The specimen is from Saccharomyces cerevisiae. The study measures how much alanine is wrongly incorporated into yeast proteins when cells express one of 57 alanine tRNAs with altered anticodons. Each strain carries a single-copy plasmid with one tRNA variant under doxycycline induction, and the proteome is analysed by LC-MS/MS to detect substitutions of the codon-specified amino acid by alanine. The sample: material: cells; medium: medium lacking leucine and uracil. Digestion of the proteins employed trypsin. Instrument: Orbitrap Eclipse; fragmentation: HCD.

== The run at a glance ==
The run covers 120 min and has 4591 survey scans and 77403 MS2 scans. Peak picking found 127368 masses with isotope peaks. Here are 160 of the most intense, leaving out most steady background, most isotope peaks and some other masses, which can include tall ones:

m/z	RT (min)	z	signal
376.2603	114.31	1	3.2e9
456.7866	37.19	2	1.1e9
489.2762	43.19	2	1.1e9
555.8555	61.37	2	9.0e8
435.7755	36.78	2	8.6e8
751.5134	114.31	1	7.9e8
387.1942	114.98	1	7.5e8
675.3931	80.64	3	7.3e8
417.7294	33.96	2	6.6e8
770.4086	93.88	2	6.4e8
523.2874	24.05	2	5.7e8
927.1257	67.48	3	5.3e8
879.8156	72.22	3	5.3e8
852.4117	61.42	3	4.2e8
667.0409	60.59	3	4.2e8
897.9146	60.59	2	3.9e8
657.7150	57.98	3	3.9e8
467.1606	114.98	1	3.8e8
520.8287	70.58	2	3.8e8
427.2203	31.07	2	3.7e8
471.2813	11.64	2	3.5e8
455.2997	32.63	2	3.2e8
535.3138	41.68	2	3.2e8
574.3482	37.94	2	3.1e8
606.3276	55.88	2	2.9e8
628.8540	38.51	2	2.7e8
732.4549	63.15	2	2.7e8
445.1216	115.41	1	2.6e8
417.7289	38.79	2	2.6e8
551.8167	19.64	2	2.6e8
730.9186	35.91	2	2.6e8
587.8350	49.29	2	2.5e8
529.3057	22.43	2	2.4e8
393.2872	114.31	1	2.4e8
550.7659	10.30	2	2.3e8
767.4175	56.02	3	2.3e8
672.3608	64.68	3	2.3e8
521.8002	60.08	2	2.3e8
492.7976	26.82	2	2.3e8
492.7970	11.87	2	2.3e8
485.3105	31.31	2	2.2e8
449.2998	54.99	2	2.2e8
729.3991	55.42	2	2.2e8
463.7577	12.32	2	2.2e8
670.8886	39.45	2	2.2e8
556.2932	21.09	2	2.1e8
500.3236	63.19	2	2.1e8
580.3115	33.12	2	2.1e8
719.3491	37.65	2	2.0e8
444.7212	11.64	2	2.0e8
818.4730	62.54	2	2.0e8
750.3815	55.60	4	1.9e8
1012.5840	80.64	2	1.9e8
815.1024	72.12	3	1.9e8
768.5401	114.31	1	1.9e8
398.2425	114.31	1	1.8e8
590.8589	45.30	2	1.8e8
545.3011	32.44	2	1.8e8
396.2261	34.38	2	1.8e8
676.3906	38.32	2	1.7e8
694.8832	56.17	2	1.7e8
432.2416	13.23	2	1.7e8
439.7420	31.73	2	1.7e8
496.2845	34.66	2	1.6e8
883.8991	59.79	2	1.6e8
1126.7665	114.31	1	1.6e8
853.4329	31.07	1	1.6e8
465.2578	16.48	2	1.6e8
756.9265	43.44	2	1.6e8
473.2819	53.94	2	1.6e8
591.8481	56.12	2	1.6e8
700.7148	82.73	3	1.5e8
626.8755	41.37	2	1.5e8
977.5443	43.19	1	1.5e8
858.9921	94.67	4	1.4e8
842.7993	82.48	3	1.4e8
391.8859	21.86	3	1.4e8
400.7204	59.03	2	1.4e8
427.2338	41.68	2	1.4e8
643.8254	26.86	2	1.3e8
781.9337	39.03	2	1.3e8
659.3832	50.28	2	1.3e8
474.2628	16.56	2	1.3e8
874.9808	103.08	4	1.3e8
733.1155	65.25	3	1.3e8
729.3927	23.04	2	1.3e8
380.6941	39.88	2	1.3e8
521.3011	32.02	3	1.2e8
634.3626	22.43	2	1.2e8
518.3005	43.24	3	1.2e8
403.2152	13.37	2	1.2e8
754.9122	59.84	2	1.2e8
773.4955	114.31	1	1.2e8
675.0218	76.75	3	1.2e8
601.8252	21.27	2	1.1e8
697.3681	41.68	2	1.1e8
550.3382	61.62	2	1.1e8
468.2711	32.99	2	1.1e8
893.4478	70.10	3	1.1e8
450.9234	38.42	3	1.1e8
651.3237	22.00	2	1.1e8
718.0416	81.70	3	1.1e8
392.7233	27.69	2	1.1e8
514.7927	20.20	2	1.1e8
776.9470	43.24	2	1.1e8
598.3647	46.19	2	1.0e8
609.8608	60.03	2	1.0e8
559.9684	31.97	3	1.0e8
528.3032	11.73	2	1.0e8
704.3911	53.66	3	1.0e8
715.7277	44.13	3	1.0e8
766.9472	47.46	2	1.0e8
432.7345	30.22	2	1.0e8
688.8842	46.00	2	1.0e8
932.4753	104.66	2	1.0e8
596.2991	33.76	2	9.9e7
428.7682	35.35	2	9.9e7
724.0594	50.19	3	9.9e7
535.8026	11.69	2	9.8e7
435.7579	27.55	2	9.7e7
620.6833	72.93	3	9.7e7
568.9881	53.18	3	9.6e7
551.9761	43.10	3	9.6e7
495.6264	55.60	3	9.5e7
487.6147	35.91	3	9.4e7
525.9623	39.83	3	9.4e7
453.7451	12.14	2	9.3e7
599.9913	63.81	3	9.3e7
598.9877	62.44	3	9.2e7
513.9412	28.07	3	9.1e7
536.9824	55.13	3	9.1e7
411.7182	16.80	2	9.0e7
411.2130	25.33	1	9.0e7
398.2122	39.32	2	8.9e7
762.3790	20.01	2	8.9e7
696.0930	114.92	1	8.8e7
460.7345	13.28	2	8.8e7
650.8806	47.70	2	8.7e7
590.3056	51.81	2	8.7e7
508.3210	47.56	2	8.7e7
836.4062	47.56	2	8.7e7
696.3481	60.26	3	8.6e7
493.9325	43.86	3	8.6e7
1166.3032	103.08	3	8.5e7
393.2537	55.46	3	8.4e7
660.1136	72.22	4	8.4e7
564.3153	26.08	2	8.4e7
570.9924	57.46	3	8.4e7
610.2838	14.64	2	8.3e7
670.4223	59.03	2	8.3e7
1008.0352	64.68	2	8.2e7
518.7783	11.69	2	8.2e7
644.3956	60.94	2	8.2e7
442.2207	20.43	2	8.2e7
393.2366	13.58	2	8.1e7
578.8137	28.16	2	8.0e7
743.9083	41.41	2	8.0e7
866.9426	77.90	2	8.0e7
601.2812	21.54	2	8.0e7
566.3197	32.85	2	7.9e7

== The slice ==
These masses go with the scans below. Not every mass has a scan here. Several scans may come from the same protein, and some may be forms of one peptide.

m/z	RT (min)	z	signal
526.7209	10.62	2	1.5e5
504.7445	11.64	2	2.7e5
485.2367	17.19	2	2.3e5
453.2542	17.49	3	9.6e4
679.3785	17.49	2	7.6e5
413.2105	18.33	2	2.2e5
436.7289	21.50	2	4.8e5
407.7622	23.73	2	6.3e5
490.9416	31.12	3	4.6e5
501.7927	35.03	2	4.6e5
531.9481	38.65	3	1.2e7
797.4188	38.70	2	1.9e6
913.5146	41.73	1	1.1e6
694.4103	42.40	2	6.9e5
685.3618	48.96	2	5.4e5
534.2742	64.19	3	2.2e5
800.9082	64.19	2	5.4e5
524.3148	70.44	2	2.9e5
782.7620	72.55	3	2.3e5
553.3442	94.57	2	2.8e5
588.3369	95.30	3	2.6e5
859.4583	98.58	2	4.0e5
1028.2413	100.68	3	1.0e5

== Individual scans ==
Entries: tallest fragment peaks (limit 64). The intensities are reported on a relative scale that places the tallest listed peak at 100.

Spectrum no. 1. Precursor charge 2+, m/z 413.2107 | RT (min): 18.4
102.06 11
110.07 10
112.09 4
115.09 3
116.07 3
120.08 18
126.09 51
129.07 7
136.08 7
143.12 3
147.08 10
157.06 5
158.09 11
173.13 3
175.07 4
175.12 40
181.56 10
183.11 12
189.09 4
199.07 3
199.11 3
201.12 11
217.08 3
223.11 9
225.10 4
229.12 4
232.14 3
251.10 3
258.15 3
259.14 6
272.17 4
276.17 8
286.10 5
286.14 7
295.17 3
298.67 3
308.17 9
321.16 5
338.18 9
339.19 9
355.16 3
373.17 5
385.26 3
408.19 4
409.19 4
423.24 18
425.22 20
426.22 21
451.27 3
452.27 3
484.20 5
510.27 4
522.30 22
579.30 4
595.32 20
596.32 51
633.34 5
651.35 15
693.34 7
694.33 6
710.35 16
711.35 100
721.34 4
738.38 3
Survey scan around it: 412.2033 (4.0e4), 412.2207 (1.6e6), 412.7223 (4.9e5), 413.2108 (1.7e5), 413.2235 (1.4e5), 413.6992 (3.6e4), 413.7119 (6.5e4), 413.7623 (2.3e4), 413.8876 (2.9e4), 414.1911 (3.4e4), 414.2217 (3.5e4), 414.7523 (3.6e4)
Top candidate: SSEVFTR
Certainty: 0.99
Other possibilities: none in contention
Protein: TATA-binding protein-associated factor MOT1 (MOT1, P32333)
Peak labels: 175.12 = y(1)+ +R, 276.17 = y(2)+ +T, 423.24 = y(3)+ +F, 522.30 = y(4)+ +V, 651.35 = y(5)+ +E, 738.38 = y(6)+ +S, 175.07 = b(2)+ +SS, 158.09 = y(1)-NH3+, 259.14 = y(2)-NH3+, 633.34 = y(5)-H2O+, 157.06 = b(2)-H2O+, 286.10 = b(3)-H2O+, 147.08 = a(2)+, 102.06 = immonium E, 112.09 = immonium R-NH3, 120.08 = immonium F

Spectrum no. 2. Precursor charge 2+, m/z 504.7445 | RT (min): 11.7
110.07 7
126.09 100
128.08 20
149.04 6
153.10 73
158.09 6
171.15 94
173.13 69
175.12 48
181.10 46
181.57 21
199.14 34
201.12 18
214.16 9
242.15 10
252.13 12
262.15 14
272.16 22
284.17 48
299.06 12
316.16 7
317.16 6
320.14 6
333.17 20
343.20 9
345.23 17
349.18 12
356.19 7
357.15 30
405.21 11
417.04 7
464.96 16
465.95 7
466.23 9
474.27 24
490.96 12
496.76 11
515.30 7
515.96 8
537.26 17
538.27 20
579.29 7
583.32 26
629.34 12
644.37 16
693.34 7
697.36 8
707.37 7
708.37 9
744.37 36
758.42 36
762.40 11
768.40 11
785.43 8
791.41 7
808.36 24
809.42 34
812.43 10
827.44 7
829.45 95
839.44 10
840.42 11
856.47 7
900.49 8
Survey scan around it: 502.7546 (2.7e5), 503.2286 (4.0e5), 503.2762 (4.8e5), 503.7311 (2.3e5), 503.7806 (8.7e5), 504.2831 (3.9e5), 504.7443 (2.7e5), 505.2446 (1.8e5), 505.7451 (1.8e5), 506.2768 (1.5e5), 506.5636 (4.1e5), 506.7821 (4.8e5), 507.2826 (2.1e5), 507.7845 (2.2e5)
Top candidate: SLDNSK[Acetyl]M[Oxidation]R
Certainty: 0.90
Other possibilities: none in contention
Protein: Vacuolar protein sorting-associated protein 9 (VPS9, P54787)
Peak labels: 175.12 = y(1)+ +R, 579.29 = y(4)+ +SK[Acetyl]M[Oxidation], 693.34 = y(5)+ +N, 808.36 = y(6)+ +D, 201.12 = b(2)+ +SL, 158.09 = y(1)-NH3+, 515.30 = y(4)-CH4SO+, 629.34 = y(5)-CH4SO+, 744.37 = y(6)-CH4SO+, 173.13 = a(2)+, 126.09 = immonium K(ac)-NH3

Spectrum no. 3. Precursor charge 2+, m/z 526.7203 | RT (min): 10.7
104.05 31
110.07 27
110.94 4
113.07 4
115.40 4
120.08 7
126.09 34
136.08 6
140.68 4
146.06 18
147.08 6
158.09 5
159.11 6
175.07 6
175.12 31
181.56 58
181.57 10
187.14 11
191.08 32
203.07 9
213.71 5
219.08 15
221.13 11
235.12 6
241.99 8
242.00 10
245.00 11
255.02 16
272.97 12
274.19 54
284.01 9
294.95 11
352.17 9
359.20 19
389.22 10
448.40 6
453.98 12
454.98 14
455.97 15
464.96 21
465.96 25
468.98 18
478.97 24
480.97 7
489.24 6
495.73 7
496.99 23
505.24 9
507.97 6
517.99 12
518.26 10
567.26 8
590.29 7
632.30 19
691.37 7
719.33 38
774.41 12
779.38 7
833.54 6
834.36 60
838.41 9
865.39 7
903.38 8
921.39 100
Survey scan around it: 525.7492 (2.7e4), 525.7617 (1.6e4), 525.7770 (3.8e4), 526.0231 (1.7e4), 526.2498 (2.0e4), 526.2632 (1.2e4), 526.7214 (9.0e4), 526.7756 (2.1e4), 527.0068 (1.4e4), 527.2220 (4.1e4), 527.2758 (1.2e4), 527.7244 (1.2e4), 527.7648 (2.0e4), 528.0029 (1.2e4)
Top candidate: MSDSNEDVR
Certainty: 0.99
Other possibilities: none in contention
Protein: TATA-binding protein-associated factor MOT1 (MOT1, P32333)
Peak labels: 175.12 = y(1)+ +R, 274.19 = y(2)+ +V, 389.22 = y(3)+ +D, 518.26 = y(4)+ +E, 632.30 = y(5)+ +N, 719.33 = y(6)+ +S, 834.36 = y(7)+ +D, 921.39 = y(8)+ +S, 219.08 = b(2)+ +MS, 158.09 = y(1)-NH3+, 903.38 = y(8)-H2O+, 191.08 = a(2)+, 175.07 = internal SD-CO, 203.07 = internal SD, 104.05 = immonium M

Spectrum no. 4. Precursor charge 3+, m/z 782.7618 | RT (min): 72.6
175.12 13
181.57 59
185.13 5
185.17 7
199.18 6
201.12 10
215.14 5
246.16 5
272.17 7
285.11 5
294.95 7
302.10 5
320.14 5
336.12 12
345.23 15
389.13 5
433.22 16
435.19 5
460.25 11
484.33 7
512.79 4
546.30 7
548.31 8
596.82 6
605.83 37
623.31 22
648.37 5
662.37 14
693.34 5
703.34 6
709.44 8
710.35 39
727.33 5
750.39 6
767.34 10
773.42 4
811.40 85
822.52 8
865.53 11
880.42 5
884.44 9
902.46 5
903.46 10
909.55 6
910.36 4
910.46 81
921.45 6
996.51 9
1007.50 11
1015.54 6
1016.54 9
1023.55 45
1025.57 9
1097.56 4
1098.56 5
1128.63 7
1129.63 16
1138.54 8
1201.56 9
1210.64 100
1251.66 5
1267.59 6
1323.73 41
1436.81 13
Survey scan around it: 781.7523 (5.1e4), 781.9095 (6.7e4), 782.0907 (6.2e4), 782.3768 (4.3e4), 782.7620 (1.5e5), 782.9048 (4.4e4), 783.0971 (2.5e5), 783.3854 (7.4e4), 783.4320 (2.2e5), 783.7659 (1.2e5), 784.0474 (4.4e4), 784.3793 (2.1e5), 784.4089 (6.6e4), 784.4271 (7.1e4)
Top candidate: LTLRPQLSDADIIVTSYDVAR
Certainty: 0.99
Other possibilities: none in contention
Protein: TATA-binding protein-associated factor MOT1 (MOT1, P32333)
Peak labels: 175.12 = y(1)+ +R, 246.16 = y(2)+ +A, 345.23 = y(3)+ +V, 460.25 = y(4)+ +D, 623.31 = y(5)+ +Y, 710.35 = y(6)+ +S, 811.40 = y(7)+ +T, 910.46 = y(8)+ +V, 1023.55 = y(9)+ +I, 1251.66 = y(11)+ +DI, 215.14 = b(2)+ +LT, 484.33 = b(4)+ +LR, 709.44 = b(6)+ +PQ, 822.52 = b(7)+ +L, 909.55 = b(8)+ +S, 512.79 = b(9)++ +D, 548.31 = b(10)++ +A, 1210.64 = b(11)+ +D, 605.83 = b(11)++, 1323.73 = b(12)+ +I, 662.37 = b(12)++, 1436.81 = b(13)+ +I, 596.82 = b(11)-H2O++, 201.12 = internal LS, 302.10 = internal DAD, 389.13 = internal SDAD

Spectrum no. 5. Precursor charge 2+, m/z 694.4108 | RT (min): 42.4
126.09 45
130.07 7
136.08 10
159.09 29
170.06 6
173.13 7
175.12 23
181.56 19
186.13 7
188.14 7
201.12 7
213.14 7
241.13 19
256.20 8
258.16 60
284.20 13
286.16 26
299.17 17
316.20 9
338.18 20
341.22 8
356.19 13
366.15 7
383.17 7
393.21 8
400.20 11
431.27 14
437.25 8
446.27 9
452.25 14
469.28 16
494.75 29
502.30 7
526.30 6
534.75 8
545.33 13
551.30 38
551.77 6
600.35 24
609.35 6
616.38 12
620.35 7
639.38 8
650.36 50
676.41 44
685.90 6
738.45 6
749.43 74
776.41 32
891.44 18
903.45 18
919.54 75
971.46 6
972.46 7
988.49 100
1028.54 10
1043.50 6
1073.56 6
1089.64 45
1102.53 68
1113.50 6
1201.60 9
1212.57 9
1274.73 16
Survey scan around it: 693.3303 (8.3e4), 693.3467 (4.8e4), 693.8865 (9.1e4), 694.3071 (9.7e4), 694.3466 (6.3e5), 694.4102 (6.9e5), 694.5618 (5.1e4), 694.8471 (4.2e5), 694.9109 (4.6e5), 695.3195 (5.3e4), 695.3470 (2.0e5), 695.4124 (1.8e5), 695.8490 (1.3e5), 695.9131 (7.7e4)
Top candidate: IGQK[Acetyl]K[Acetyl]VVNVYR
Certainty: 0.90
Other possibilities: none in contention
Protein: TATA-binding protein-associated factor MOT1 (MOT1, P32333)
Peak labels: 175.12 = y(1)+ +R, 338.18 = y(2)+ +Y, 437.25 = y(3)+ +V, 551.30 = y(4)+ +N, 650.36 = y(5)+ +V, 749.43 = y(6)+ +V, 919.54 = y(7)+ +K[Acetyl], 1089.64 = y(8)+ +K[Acetyl], 545.33 = y(8)++, 609.35 = y(9)++ +Q, 1274.73 = y(10)+ +G, 299.17 = b(3)+ +IGQ, 469.28 = b(4)+ +K[Acetyl], 639.38 = b(5)+ +K[Acetyl], 738.45 = b(6)+ +V, 452.25 = b(4)-NH3+, 685.90 = precursor-NH3++, 356.19 = internal GQK[Acetyl], 526.30 = internal GQK[Acetyl]K[Acetyl], 126.09 = immonium K(ac)-NH3, 136.08 = immonium Y

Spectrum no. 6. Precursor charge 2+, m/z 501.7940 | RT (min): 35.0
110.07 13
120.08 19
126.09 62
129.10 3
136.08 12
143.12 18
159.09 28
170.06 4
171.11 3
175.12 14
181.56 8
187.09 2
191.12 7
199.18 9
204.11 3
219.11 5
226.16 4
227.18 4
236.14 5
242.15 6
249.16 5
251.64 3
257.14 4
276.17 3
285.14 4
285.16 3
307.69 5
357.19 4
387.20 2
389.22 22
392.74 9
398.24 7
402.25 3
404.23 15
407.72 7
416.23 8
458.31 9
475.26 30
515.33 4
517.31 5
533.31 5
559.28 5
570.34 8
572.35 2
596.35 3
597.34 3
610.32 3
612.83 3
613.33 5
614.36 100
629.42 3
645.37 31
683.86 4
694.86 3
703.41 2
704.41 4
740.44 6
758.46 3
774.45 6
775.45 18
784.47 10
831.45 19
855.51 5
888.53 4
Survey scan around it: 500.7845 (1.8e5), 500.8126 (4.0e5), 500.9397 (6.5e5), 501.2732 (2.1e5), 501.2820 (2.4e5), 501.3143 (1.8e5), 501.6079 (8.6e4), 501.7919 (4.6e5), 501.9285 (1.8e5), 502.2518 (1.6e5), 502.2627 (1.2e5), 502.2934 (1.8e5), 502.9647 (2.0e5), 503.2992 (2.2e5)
Top candidate: FAK[Acetyl]PIAASR
Certainty: 0.99
Other possibilities: none in contention
Protein: TATA-binding protein-associated factor MOT1 (MOT1, P32333)
Peak labels: 175.12 = y(1)+ +R, 404.23 = y(4)+ +AAS, 517.31 = y(5)+ +I, 614.36 = y(6)+ +P, 307.69 = y(6)++, 784.47 = y(7)+ +K[Acetyl], 392.74 = y(7)++, 855.51 = y(8)+ +A, 219.11 = b(2)+ +FA, 389.22 = b(3)+ +K[Acetyl], 387.20 = y(4)-NH3+, 596.35 = y(6)-H2O+, 597.34 = y(6)-NH3+, 191.12 = a(2)+, 120.08 = immonium F, 126.09 = immonium K(ac)-NH3, 143.12 = immonium K(ac)

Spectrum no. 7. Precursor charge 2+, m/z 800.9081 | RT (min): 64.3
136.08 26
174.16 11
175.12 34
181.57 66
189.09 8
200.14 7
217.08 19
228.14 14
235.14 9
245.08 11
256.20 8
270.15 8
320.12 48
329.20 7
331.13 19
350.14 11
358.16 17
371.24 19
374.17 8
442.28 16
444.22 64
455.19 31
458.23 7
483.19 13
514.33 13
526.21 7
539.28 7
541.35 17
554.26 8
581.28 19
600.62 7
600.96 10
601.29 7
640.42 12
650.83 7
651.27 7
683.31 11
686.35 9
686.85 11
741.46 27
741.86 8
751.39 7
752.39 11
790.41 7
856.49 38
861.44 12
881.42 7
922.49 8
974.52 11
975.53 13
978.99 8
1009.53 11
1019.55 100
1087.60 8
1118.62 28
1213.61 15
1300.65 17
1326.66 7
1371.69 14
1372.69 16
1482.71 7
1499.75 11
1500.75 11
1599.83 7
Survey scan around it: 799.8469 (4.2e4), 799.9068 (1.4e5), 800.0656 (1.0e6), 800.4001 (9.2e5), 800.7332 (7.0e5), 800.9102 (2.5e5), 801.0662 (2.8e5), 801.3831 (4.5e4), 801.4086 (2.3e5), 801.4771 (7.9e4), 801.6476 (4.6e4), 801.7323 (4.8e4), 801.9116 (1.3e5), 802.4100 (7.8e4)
Top candidate: FGDYVYDTVVAPVR
Certainty: 0.99
Other possibilities: none in contention
Protein: TATA-binding protein-associated factor MOT1 (MOT1, P32333)
Peak labels: 175.12 = y(1)+ +R, 371.24 = y(3)+ +PV, 442.28 = y(4)+ +A, 541.35 = y(5)+ +V, 640.42 = y(6)+ +V, 741.46 = y(7)+ +T, 856.49 = y(8)+ +D, 1019.55 = y(9)+ +Y, 1118.62 = y(10)+ +V, 320.12 = b(3)+ +FGD, 483.19 = b(4)+ +Y, 455.19 = a(4)+, 136.08 = immonium Y

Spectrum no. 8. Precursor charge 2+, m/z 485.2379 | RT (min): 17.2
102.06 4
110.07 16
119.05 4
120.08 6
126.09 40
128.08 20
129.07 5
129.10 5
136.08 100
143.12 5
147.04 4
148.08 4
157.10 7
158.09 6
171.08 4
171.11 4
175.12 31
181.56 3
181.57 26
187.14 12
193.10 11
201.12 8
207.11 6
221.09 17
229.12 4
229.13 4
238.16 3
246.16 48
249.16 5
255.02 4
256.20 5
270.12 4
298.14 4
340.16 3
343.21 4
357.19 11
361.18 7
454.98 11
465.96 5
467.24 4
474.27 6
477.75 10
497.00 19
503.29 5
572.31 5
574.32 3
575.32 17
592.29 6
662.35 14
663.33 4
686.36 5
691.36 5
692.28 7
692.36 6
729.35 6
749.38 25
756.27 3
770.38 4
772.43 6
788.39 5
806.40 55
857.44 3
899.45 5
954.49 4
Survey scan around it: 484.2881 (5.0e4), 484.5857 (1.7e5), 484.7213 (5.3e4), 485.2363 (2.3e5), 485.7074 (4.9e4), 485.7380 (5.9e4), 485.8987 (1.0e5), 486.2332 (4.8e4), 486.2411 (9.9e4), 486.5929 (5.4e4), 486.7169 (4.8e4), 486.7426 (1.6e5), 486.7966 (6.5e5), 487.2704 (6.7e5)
Top candidate: YGSSTLDAR
Certainty: 0.99
Other possibilities: none in contention
Protein: U1 small nuclear ribonucleoprotein 70 kDa homolog (SNP1, Q00916)
Peak labels: 175.12 = y(1)+ +R, 246.16 = y(2)+ +A, 361.18 = y(3)+ +D, 474.27 = y(4)+ +L, 575.32 = y(5)+ +T, 662.35 = y(6)+ +S, 749.38 = y(7)+ +S, 806.40 = y(8)+ +G, 221.09 = b(2)+ +YG, 158.09 = y(1)-NH3+, 229.13 = y(2)-NH3+, 788.39 = y(8)-H2O+, 193.10 = a(2)+, 201.12 = internal LD-CO, 229.12 = internal LD, 136.08 = immonium Y

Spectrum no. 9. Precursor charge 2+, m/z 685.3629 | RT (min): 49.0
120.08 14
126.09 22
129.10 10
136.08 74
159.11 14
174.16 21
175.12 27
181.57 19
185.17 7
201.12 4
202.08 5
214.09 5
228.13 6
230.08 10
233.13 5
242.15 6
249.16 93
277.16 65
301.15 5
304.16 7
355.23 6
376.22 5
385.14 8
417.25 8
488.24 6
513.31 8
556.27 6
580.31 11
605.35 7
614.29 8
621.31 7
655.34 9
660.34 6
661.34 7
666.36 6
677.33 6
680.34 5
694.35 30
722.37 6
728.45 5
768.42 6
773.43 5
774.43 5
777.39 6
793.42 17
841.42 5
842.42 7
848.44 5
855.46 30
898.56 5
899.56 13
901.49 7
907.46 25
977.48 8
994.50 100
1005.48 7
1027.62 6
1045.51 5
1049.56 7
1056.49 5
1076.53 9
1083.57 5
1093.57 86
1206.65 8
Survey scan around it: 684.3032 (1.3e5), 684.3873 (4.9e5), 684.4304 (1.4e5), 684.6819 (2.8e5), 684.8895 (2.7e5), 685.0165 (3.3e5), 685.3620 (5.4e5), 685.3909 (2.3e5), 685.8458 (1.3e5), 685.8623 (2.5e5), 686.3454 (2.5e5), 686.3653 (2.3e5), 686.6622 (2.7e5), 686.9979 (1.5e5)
Top candidate: YLVSNVNYIER
Certainty: 0.99
Other possibilities: none in contention
Protein: Vacuolar protein sorting-associated protein 9 (VPS9, P54787)
Peak labels: 175.12 = y(1)+ +R, 304.16 = y(2)+ +E, 417.25 = y(3)+ +I, 580.31 = y(4)+ +Y, 694.35 = y(5)+ +N, 793.42 = y(6)+ +V, 907.46 = y(7)+ +N, 994.50 = y(8)+ +S, 1093.57 = y(9)+ +V, 1206.65 = y(10)+ +L, 277.16 = b(2)+ +YL, 376.22 = b(3)+ +V, 677.33 = y(5)-NH3+, 977.48 = y(8)-NH3+, 1076.53 = y(9)-NH3+, 249.16 = a(2)+, 202.08 = internal SN, 301.15 = internal VSN, 136.08 = immonium Y

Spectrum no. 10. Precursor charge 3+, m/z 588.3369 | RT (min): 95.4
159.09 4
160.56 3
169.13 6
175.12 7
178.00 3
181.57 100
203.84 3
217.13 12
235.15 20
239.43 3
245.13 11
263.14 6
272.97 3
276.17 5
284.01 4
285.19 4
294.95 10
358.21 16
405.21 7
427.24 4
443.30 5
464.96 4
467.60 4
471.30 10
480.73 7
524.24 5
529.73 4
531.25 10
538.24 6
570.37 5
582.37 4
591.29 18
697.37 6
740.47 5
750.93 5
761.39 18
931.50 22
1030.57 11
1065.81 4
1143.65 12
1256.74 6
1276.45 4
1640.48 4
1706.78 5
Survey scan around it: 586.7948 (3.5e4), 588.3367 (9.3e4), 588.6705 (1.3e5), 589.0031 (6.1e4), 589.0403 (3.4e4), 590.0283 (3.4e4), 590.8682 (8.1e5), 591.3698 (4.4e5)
Top candidate: VYPFLLVK[Acetyl]K[Acetyl]WETR
Certainty: 0.90
Other possibilities: none in contention
Protein: TATA-binding protein-associated factor MOT1 (MOT1, P32333)
Peak labels: 175.12 = y(1)+ +R, 276.17 = y(2)+ +T, 405.21 = y(3)+ +E, 591.29 = y(4)+ +W, 761.39 = y(5)+ +K[Acetyl], 931.50 = y(6)+ +K[Acetyl], 1030.57 = y(7)+ +V, 1143.65 = y(8)+ +L, 1256.74 = y(9)+ +L, 263.14 = b(2)+ +VY, 245.13 = b(2)-H2O+, 235.15 = a(2)+, 358.21 = internal PFL, 471.30 = internal PFLL, 570.37 = internal PFLLV, 740.47 = internal PFLLVK[Acetyl], 159.09 = immonium W

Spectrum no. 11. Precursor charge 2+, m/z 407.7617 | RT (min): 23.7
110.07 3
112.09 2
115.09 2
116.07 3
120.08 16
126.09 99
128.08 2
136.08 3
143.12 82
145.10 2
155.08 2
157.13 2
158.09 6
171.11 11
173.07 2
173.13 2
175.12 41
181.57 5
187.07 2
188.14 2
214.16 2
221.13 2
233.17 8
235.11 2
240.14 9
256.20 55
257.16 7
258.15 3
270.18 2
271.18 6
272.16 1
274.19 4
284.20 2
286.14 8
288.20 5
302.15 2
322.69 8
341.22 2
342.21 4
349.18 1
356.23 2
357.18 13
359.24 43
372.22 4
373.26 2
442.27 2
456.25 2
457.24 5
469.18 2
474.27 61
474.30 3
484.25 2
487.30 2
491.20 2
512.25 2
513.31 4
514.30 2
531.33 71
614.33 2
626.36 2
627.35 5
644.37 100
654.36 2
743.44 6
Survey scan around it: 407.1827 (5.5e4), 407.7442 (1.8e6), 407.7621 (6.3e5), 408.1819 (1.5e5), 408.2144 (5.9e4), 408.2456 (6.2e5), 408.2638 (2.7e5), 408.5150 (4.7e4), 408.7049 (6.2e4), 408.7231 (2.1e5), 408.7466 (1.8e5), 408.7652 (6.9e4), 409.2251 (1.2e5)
Top candidate: K[Acetyl]IGTVVR
Certainty: 0.98
Other possibilities: none in contention
Protein: Histone chaperone RTT106 (RTT106, P40161)
Peak labels: 175.12 = y(1)+ +R, 274.19 = y(2)+ +V, 373.26 = y(3)+ +V, 474.30 = y(4)+ +T, 531.33 = y(5)+ +G, 284.20 = b(2)+ +K[Acetyl]I, 341.22 = b(3)+ +G, 442.27 = b(4)+ +T, 158.09 = y(1)-NH3+, 257.16 = y(2)-NH3+, 356.23 = y(3)-NH3+, 513.31 = y(5)-H2O+, 514.30 = y(5)-NH3+, 143.12 = a(1)+, 256.20 = a(2)+, 240.14 = internal GTV-H2O, 258.15 = internal GTV, 272.16 = internal IGT, 112.09 = immonium R-NH3, 126.09 = immonium K(ac)-NH3

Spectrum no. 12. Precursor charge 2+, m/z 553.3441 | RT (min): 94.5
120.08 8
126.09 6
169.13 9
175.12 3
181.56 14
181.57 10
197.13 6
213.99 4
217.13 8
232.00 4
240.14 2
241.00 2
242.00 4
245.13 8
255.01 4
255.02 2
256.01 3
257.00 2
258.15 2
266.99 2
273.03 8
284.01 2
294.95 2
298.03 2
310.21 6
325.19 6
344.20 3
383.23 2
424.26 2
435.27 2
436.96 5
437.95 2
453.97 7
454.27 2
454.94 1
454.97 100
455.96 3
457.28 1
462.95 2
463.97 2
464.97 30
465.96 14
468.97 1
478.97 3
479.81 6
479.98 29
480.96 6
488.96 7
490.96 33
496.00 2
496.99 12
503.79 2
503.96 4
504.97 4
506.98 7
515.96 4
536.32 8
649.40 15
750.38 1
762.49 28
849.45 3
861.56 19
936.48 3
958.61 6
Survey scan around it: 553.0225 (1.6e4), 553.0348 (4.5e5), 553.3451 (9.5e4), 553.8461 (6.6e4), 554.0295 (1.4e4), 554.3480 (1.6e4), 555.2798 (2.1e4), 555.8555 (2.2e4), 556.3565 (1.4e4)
Top candidate: FPVLLTFLR
Certainty: 0.99
Other possibilities: none in contention
Protein: TATA-binding protein-associated factor MOT1 (MOT1, P32333)
Peak labels: 175.12 = y(1)+ +R, 435.27 = y(3)+ +FL, 536.32 = y(4)+ +T, 649.40 = y(5)+ +L, 762.49 = y(6)+ +L, 861.56 = y(7)+ +V, 958.61 = y(8)+ +P, 479.81 = y(8)++, 245.13 = b(2)+ +FP, 344.20 = b(3)+ +V, 457.28 = b(4)+ +L, 217.13 = a(2)+, 310.21 = internal PVL, 120.08 = immonium F

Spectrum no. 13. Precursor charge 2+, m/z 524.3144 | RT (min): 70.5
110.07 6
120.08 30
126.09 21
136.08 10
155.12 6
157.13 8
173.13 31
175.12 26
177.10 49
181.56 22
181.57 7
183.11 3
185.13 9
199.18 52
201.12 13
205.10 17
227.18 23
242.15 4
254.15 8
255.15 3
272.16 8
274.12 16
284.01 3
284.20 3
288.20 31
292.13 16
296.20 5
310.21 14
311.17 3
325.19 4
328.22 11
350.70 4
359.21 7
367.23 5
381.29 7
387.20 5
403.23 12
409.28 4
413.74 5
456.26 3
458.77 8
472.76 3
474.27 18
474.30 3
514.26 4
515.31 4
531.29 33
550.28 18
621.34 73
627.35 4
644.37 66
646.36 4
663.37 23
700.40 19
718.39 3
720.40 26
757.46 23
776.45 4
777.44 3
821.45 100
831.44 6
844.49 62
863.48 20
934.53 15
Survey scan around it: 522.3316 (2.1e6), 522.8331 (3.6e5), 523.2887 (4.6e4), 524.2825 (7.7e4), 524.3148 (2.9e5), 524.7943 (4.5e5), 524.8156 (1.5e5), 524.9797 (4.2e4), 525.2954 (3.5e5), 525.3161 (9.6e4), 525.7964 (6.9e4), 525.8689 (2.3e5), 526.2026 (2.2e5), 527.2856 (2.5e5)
Top candidate: LLTVFALDR
Certainty: 0.99
Other possibilities: none in contention
Protein: TATA-binding protein-associated factor MOT1 (MOT1, P32333)
Peak labels: 175.12 = y(1)+ +R, 403.23 = y(3)+ +LD, 474.27 = y(4)+ +A, 621.34 = y(5)+ +F, 311.17 = y(5)++, 720.40 = y(6)+ +V, 821.45 = y(7)+ +T, 934.53 = y(8)+ +L, 227.18 = b(2)+ +LL, 328.22 = b(3)+ +T, 456.26 = y(4)-H2O+, 458.77 = y(8)-H2O++, 310.21 = b(3)-H2O+, 409.28 = b(4)-H2O+, 199.18 = a(2)+, 515.31 = precursor-H2O++, 157.13 = internal AL-CO, 173.13 = internal TV-CO, 183.11 = internal TV-H2O, 185.13 = internal AL, 201.12 = internal TV, 120.08 = immonium F
Likely also present: GFSLLQDLR, charge 2, m/z 524.80; its peaks: 205.10 = b(2)+, 288.20 = y(2)+, 292.13 = b(3)+, 531.29 = y(4)+, 644.37 = y(5)+, 646.36 = b(6)+, 757.46 = y(6)+, 844.49 = y(7)+

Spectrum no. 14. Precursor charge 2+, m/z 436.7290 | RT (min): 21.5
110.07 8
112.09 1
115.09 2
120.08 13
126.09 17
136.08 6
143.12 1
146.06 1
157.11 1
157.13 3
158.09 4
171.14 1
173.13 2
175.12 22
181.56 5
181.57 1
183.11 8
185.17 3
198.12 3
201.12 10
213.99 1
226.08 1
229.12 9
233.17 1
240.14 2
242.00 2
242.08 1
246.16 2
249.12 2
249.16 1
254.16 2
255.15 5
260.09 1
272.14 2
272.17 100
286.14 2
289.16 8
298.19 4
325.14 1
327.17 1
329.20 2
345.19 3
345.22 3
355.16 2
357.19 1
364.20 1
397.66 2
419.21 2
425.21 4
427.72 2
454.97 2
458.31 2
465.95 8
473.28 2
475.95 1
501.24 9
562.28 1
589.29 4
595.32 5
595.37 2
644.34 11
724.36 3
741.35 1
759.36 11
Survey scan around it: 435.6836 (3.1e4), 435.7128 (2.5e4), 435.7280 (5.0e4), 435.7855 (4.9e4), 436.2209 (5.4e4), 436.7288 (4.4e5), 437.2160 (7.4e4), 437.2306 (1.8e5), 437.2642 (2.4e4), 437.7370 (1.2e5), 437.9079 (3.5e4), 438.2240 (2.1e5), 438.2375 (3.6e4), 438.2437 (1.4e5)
Top candidate: LDGSIDPR
Certainty: 0.98
Other possibilities: none in contention
Protein: TATA-binding protein-associated factor MOT1 (MOT1, P32333)
Peak labels: 175.12 = y(1)+ +R, 272.17 = y(2)+ +P, 644.34 = y(6)+, 759.36 = y(7)+ +D, 229.12 = b(2)+ +LD, 286.14 = b(3)+ +G, 157.11 = y(1)-H2O+, 158.09 = y(1)-NH3+, 254.16 = y(2)-H2O+, 255.15 = y(2)-NH3+, 741.35 = y(7)-H2O+, 355.16 = b(4)-H2O+, 201.12 = a(2)+, 427.72 = precursor-H2O++, 242.08 = internal DGS-H2O, 260.09 = internal DGS, 112.09 = immonium R-NH3

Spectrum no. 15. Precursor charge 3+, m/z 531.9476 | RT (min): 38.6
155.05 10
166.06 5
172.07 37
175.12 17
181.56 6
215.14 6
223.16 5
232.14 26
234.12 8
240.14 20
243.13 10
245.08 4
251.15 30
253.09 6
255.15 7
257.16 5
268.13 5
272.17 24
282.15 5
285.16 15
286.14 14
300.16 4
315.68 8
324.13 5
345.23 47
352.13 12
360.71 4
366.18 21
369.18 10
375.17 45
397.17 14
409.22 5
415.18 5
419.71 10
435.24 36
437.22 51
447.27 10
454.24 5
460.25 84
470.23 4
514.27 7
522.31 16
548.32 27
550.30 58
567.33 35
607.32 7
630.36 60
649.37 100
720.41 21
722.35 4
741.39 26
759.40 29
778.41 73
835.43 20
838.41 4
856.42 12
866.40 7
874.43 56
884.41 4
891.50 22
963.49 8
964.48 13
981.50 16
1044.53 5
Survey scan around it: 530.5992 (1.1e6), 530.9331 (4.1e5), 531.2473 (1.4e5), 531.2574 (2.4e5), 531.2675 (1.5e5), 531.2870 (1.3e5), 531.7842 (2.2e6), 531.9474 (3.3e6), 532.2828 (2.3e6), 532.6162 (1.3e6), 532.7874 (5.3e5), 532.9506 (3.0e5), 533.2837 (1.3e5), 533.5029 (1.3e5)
Top candidate: EKTKPTTNSGLFDR
Certainty: 0.45
Other possibilities: none in contention
Peak labels: 175.12 = y(1)+ +R, 437.22 = y(3)+ +FD, 550.30 = y(4)+ +L, 607.32 = y(5)+ +G, 1044.53 = b(10)+, 240.14 = b(2)-H2O+
Likely also present: GNLETIYPR, charge 2, m/z 531.78; its peaks: 172.07 = b(2)+, 272.17 = y(2)+, 285.16 = b(3)+, 435.24 = y(3)+, 548.32 = y(4)+, 649.37 = y(5)+, 778.41 = y(6)+, 891.50 = y(7)+

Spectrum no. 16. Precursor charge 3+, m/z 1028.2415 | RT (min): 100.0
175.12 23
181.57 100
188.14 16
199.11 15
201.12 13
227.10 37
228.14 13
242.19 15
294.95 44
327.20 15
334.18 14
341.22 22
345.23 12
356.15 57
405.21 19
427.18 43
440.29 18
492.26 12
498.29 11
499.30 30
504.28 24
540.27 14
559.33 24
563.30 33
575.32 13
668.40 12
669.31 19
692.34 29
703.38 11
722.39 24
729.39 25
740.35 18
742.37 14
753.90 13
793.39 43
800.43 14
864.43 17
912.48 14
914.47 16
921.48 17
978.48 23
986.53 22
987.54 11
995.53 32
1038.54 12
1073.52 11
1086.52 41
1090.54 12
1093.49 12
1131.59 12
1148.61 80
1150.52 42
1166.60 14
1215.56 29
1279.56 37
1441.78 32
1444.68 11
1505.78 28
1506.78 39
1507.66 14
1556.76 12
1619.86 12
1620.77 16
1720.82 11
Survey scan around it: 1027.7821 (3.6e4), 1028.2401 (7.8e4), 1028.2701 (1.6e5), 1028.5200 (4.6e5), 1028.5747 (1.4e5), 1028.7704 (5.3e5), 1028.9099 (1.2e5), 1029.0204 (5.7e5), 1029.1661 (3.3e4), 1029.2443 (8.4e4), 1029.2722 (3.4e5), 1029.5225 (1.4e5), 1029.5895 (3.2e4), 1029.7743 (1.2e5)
Top candidate: not identified

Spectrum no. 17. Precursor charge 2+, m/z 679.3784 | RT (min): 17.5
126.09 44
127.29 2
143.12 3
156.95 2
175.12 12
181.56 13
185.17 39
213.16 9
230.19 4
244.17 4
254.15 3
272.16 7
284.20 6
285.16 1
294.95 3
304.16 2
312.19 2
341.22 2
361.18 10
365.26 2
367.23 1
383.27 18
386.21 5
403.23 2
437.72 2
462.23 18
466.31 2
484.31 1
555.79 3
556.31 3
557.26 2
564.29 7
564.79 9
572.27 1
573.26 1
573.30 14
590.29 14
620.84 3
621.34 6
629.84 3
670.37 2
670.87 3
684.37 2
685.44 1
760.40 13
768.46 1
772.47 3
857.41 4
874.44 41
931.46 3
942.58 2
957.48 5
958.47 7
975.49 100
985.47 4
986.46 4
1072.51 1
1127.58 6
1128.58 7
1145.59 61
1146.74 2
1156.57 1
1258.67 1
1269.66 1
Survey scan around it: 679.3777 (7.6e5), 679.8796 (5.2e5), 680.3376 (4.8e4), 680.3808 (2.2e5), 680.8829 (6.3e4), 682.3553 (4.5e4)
Top candidate: VIK[Acetyl]TNK[Acetyl]QTGER
Certainty: 0.90
Other possibilities: none in contention
Protein: Signal transduction protein MDG1 (MDG1, P53885)
Peak labels: 175.12 = y(1)+ +R, 304.16 = y(2)+ +E, 361.18 = y(3)+ +G, 462.23 = y(4)+ +T, 590.29 = y(5)+ +Q, 760.40 = y(6)+ +K[Acetyl], 874.44 = y(7)+ +N, 437.72 = y(7)++, 975.49 = y(8)+ +T, 1145.59 = y(9)+ +K[Acetyl], 573.30 = y(9)++, 1258.67 = y(10)+ +I, 629.84 = y(10)++, 213.16 = b(2)+ +VI, 383.27 = b(3)+ +K[Acetyl], 484.31 = b(4)+ +T, 768.46 = b(6)+ +NK[Acetyl], 572.27 = y(5)-H2O+, 573.26 = y(5)-NH3+, 857.41 = y(7)-NH3+, 957.48 = y(8)-H2O+, 958.47 = y(8)-NH3+, 1127.58 = y(9)-H2O+, 1128.58 = y(9)-NH3+, 564.29 = y(9)-H2O++, 564.79 = y(9)-NH3++, 620.84 = y(10)-H2O++, 365.26 = b(3)-H2O+, 466.31 = b(4)-H2O+, 185.17 = a(2)+, 670.37 = precursor-H2O++, 670.87 = precursor-NH3++, 244.17 = internal K[Acetyl]T-CO, 254.15 = internal K[Acetyl]T-H2O, 272.16 = internal K[Acetyl]T, 284.20 = internal IK[Acetyl], 285.16 = internal NK[Acetyl], 386.21 = internal K[Acetyl]TN, 556.31 = internal K[Acetyl]TNK[Acetyl], 126.09 = immonium K(ac)-NH3, 143.12 = immonium K(ac)

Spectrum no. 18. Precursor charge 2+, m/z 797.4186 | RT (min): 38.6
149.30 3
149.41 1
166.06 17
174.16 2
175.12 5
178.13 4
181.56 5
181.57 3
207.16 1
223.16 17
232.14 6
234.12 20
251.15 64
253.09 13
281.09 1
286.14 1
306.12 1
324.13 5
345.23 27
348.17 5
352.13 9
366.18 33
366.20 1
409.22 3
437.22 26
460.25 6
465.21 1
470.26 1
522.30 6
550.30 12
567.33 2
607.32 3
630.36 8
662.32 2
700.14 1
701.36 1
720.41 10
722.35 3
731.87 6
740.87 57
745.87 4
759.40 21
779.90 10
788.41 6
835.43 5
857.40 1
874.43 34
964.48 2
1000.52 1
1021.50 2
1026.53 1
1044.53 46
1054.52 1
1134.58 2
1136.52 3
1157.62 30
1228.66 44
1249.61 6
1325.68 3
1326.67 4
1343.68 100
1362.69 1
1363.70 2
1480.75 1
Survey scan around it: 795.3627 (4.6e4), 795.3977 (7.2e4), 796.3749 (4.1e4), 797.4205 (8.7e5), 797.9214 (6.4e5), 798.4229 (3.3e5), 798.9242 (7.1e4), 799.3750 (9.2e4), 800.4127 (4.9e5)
Top candidate: HK[Acetyl]EINYHGLERR
Certainty: 0.65
Other possibilities: none in contention
Protein: Protein SFI1 (SFI1, Q12369), if the peptide is right
Peak labels: 175.12 = y(1)+ +R, 630.36 = y(5)+, 1044.53 = y(8)+ +NYH, 1157.62 = y(9)+ +I, 437.22 = b(3)+ +HK[Acetyl]E, 550.30 = b(4)+ +I, 964.48 = b(7)+ +NYH, 1021.50 = b(8)+ +G, 1134.58 = b(9)+ +L, 1026.53 = y(8)-H2O+, 701.36 = b(11)-H2O++, 409.22 = a(3)+, 522.30 = a(4)+, 788.41 = precursor-H2O++

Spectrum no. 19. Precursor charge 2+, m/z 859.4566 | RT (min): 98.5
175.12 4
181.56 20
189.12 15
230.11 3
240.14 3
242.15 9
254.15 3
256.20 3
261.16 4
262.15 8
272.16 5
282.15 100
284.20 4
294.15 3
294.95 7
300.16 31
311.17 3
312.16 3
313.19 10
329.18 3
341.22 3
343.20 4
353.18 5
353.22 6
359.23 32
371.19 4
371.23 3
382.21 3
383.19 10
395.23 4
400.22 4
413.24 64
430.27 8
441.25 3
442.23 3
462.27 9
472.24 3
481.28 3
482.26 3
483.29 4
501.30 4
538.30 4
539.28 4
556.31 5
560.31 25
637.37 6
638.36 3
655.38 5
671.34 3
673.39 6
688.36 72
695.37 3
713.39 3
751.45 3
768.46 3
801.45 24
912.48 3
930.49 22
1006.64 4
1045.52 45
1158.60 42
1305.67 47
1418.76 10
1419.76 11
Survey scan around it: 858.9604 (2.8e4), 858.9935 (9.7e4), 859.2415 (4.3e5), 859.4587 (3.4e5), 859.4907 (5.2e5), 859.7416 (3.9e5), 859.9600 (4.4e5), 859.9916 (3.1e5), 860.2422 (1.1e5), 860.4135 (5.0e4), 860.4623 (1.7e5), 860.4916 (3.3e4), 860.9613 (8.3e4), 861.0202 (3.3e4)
Top candidate: [Acetyl]-SK[Acetyl]LFLDELPESLSR
Certainty: 0.99
Other possibilities: none in contention
Protein: Histone chaperone RTT106 (RTT106, P40161)
Peak labels: 175.12 = y(1)+ +R, 262.15 = y(2)+ +S, 462.27 = y(4)+ +SL, 688.36 = y(6)+ +PE, 801.45 = y(7)+ +L, 930.49 = y(8)+ +E, 1045.52 = y(9)+ +D, 1158.60 = y(10)+ +L, 1305.67 = y(11)+ +F, 1418.76 = y(12)+ +L, 300.16 = b(2)+ +[Acetyl]-SK[Acetyl], 413.24 = b(3)+ +L, 560.31 = b(4)+ +F, 673.39 = b(5)+ +L, 671.34 = y(6)-NH3+, 912.48 = y(8)-H2O+, 282.15 = b(2)-H2O+, 395.23 = b(3)-H2O+, 655.38 = b(5)-H2O+, 272.16 = a(2)+, 256.20 = internal K[Acetyl]L-CO, 261.16 = internal LF, 284.20 = internal K[Acetyl]L, 1419.76 = y(12)+ isotope

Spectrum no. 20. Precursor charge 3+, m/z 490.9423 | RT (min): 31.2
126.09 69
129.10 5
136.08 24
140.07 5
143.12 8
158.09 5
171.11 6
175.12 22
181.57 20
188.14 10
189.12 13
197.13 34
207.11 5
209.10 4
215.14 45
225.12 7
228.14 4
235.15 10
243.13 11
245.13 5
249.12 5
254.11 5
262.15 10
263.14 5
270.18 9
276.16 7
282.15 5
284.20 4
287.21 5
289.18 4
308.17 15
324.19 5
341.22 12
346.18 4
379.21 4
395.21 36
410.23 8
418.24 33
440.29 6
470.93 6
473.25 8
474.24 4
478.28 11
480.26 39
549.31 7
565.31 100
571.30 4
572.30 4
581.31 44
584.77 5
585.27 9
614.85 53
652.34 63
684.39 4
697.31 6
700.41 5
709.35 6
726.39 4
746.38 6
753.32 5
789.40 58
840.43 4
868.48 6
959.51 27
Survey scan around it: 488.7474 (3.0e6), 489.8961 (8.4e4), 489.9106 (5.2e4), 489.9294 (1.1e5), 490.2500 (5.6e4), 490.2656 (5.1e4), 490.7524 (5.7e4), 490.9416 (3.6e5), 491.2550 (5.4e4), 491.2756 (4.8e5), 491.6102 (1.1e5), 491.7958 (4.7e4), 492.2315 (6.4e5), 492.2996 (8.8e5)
Top candidate: ELVK[Acetyl]K[Acetyl]HAYGVSR
Certainty: 0.90
Other possibilities: none in contention
Protein: TATA-binding protein-associated factor MOT1 (MOT1, P32333)
Peak labels: 175.12 = y(1)+ +R, 262.15 = y(2)+ +S, 418.24 = y(4)+ +GV, 581.31 = y(5)+ +Y, 652.34 = y(6)+ +A, 789.40 = y(7)+ +H, 395.21 = y(7)++, 959.51 = y(8)+ +K[Acetyl], 480.26 = y(8)++, 565.31 = y(9)++ +K[Acetyl], 614.85 = y(10)++ +V, 410.23 = y(10)+++, 243.13 = b(2)+ +EL, 158.09 = y(1)-NH3+, 245.13 = y(2)-NH3+, 225.12 = b(2)-H2O+, 324.19 = b(3)-H2O+, 215.14 = a(2)+, 209.10 = internal HA, 270.18 = internal VK[Acetyl], 308.17 = internal K[Acetyl]H, 341.22 = internal K[Acetyl]K[Acetyl], 379.21 = internal K[Acetyl]HA, 440.29 = internal VK[Acetyl]K[Acetyl], 478.28 = internal K[Acetyl]K[Acetyl]H, 549.31 = internal K[Acetyl]K[Acetyl]HA, 126.09 = immonium K(ac)-NH3, 136.08 = immonium Y, 143.12 = immonium K(ac)

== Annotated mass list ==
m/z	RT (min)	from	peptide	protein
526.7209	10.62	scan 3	MSDSNEDVR	MOT1
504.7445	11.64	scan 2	SLDNSK[Acetyl]M[Oxidation]R	VPS9
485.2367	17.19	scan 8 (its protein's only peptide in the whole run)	YGSSTLDAR	SNP1 (rests on one peptide)
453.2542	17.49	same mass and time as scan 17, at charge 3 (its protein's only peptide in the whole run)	VIK[Acetyl]TNK[Acetyl]QTGER	MDG1 (rests on one peptide)
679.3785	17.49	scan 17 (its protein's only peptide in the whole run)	VIK[Acetyl]TNK[Acetyl]QTGER	MDG1 (rests on one peptide)
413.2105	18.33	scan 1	SSEVFTR	MOT1
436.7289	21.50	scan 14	LDGSIDPR	MOT1
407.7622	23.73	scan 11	K[Acetyl]IGTVVR	RTT106
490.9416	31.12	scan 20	ELVK[Acetyl]K[Acetyl]HAYGVSR	MOT1
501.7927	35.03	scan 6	FAK[Acetyl]PIAASR	MOT1
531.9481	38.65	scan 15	EKTKPTTNSGLFDR (only a guess)	-
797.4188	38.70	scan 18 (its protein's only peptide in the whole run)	HK[Acetyl]EINYHGLERR (uncertain)	SFI1, if the peptide is right (rests on one peptide)
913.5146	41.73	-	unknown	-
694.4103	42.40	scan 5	IGQK[Acetyl]K[Acetyl]VVNVYR	MOT1
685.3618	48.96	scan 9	YLVSNVNYIER	VPS9
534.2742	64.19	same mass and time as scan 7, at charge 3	FGDYVYDTVVAPVR	MOT1
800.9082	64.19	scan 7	FGDYVYDTVVAPVR	MOT1
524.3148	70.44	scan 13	LLTVFALDR	MOT1
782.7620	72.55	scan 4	LTLRPQLSDADIIVTSYDVAR	MOT1
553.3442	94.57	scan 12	FPVLLTFLR	MOT1
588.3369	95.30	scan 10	VYPFLLVK[Acetyl]K[Acetyl]WETR	MOT1
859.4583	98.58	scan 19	[Acetyl]-SK[Acetyl]LFLDELPESLSR	RTT106
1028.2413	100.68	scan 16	unknown	-

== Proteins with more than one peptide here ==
- Scans 1, 3, 4, 5, 6, 7, 10, 12, 13, 14 and 20: 11 peptides of TATA-binding protein-associated factor MOT1 (MOT1, P32333). These scans cover residues 49-61, 319-330, 354-376, 1107-1122, 1201-1209, 1371-1391, 1469-1477, 1679-1686 and 1745-1755 of its 1867 residues.
- Scans 2 and 9: 2 peptides of Vacuolar protein sorting-associated protein 9 (VPS9, P54787). These scans cover residues 124-131 and 268-278 of its 451 residues.
- Scans 11 and 19: 2 peptides of Histone chaperone RTT106 (RTT106, P40161). These scans cover residues 2-22 of its 455 residues.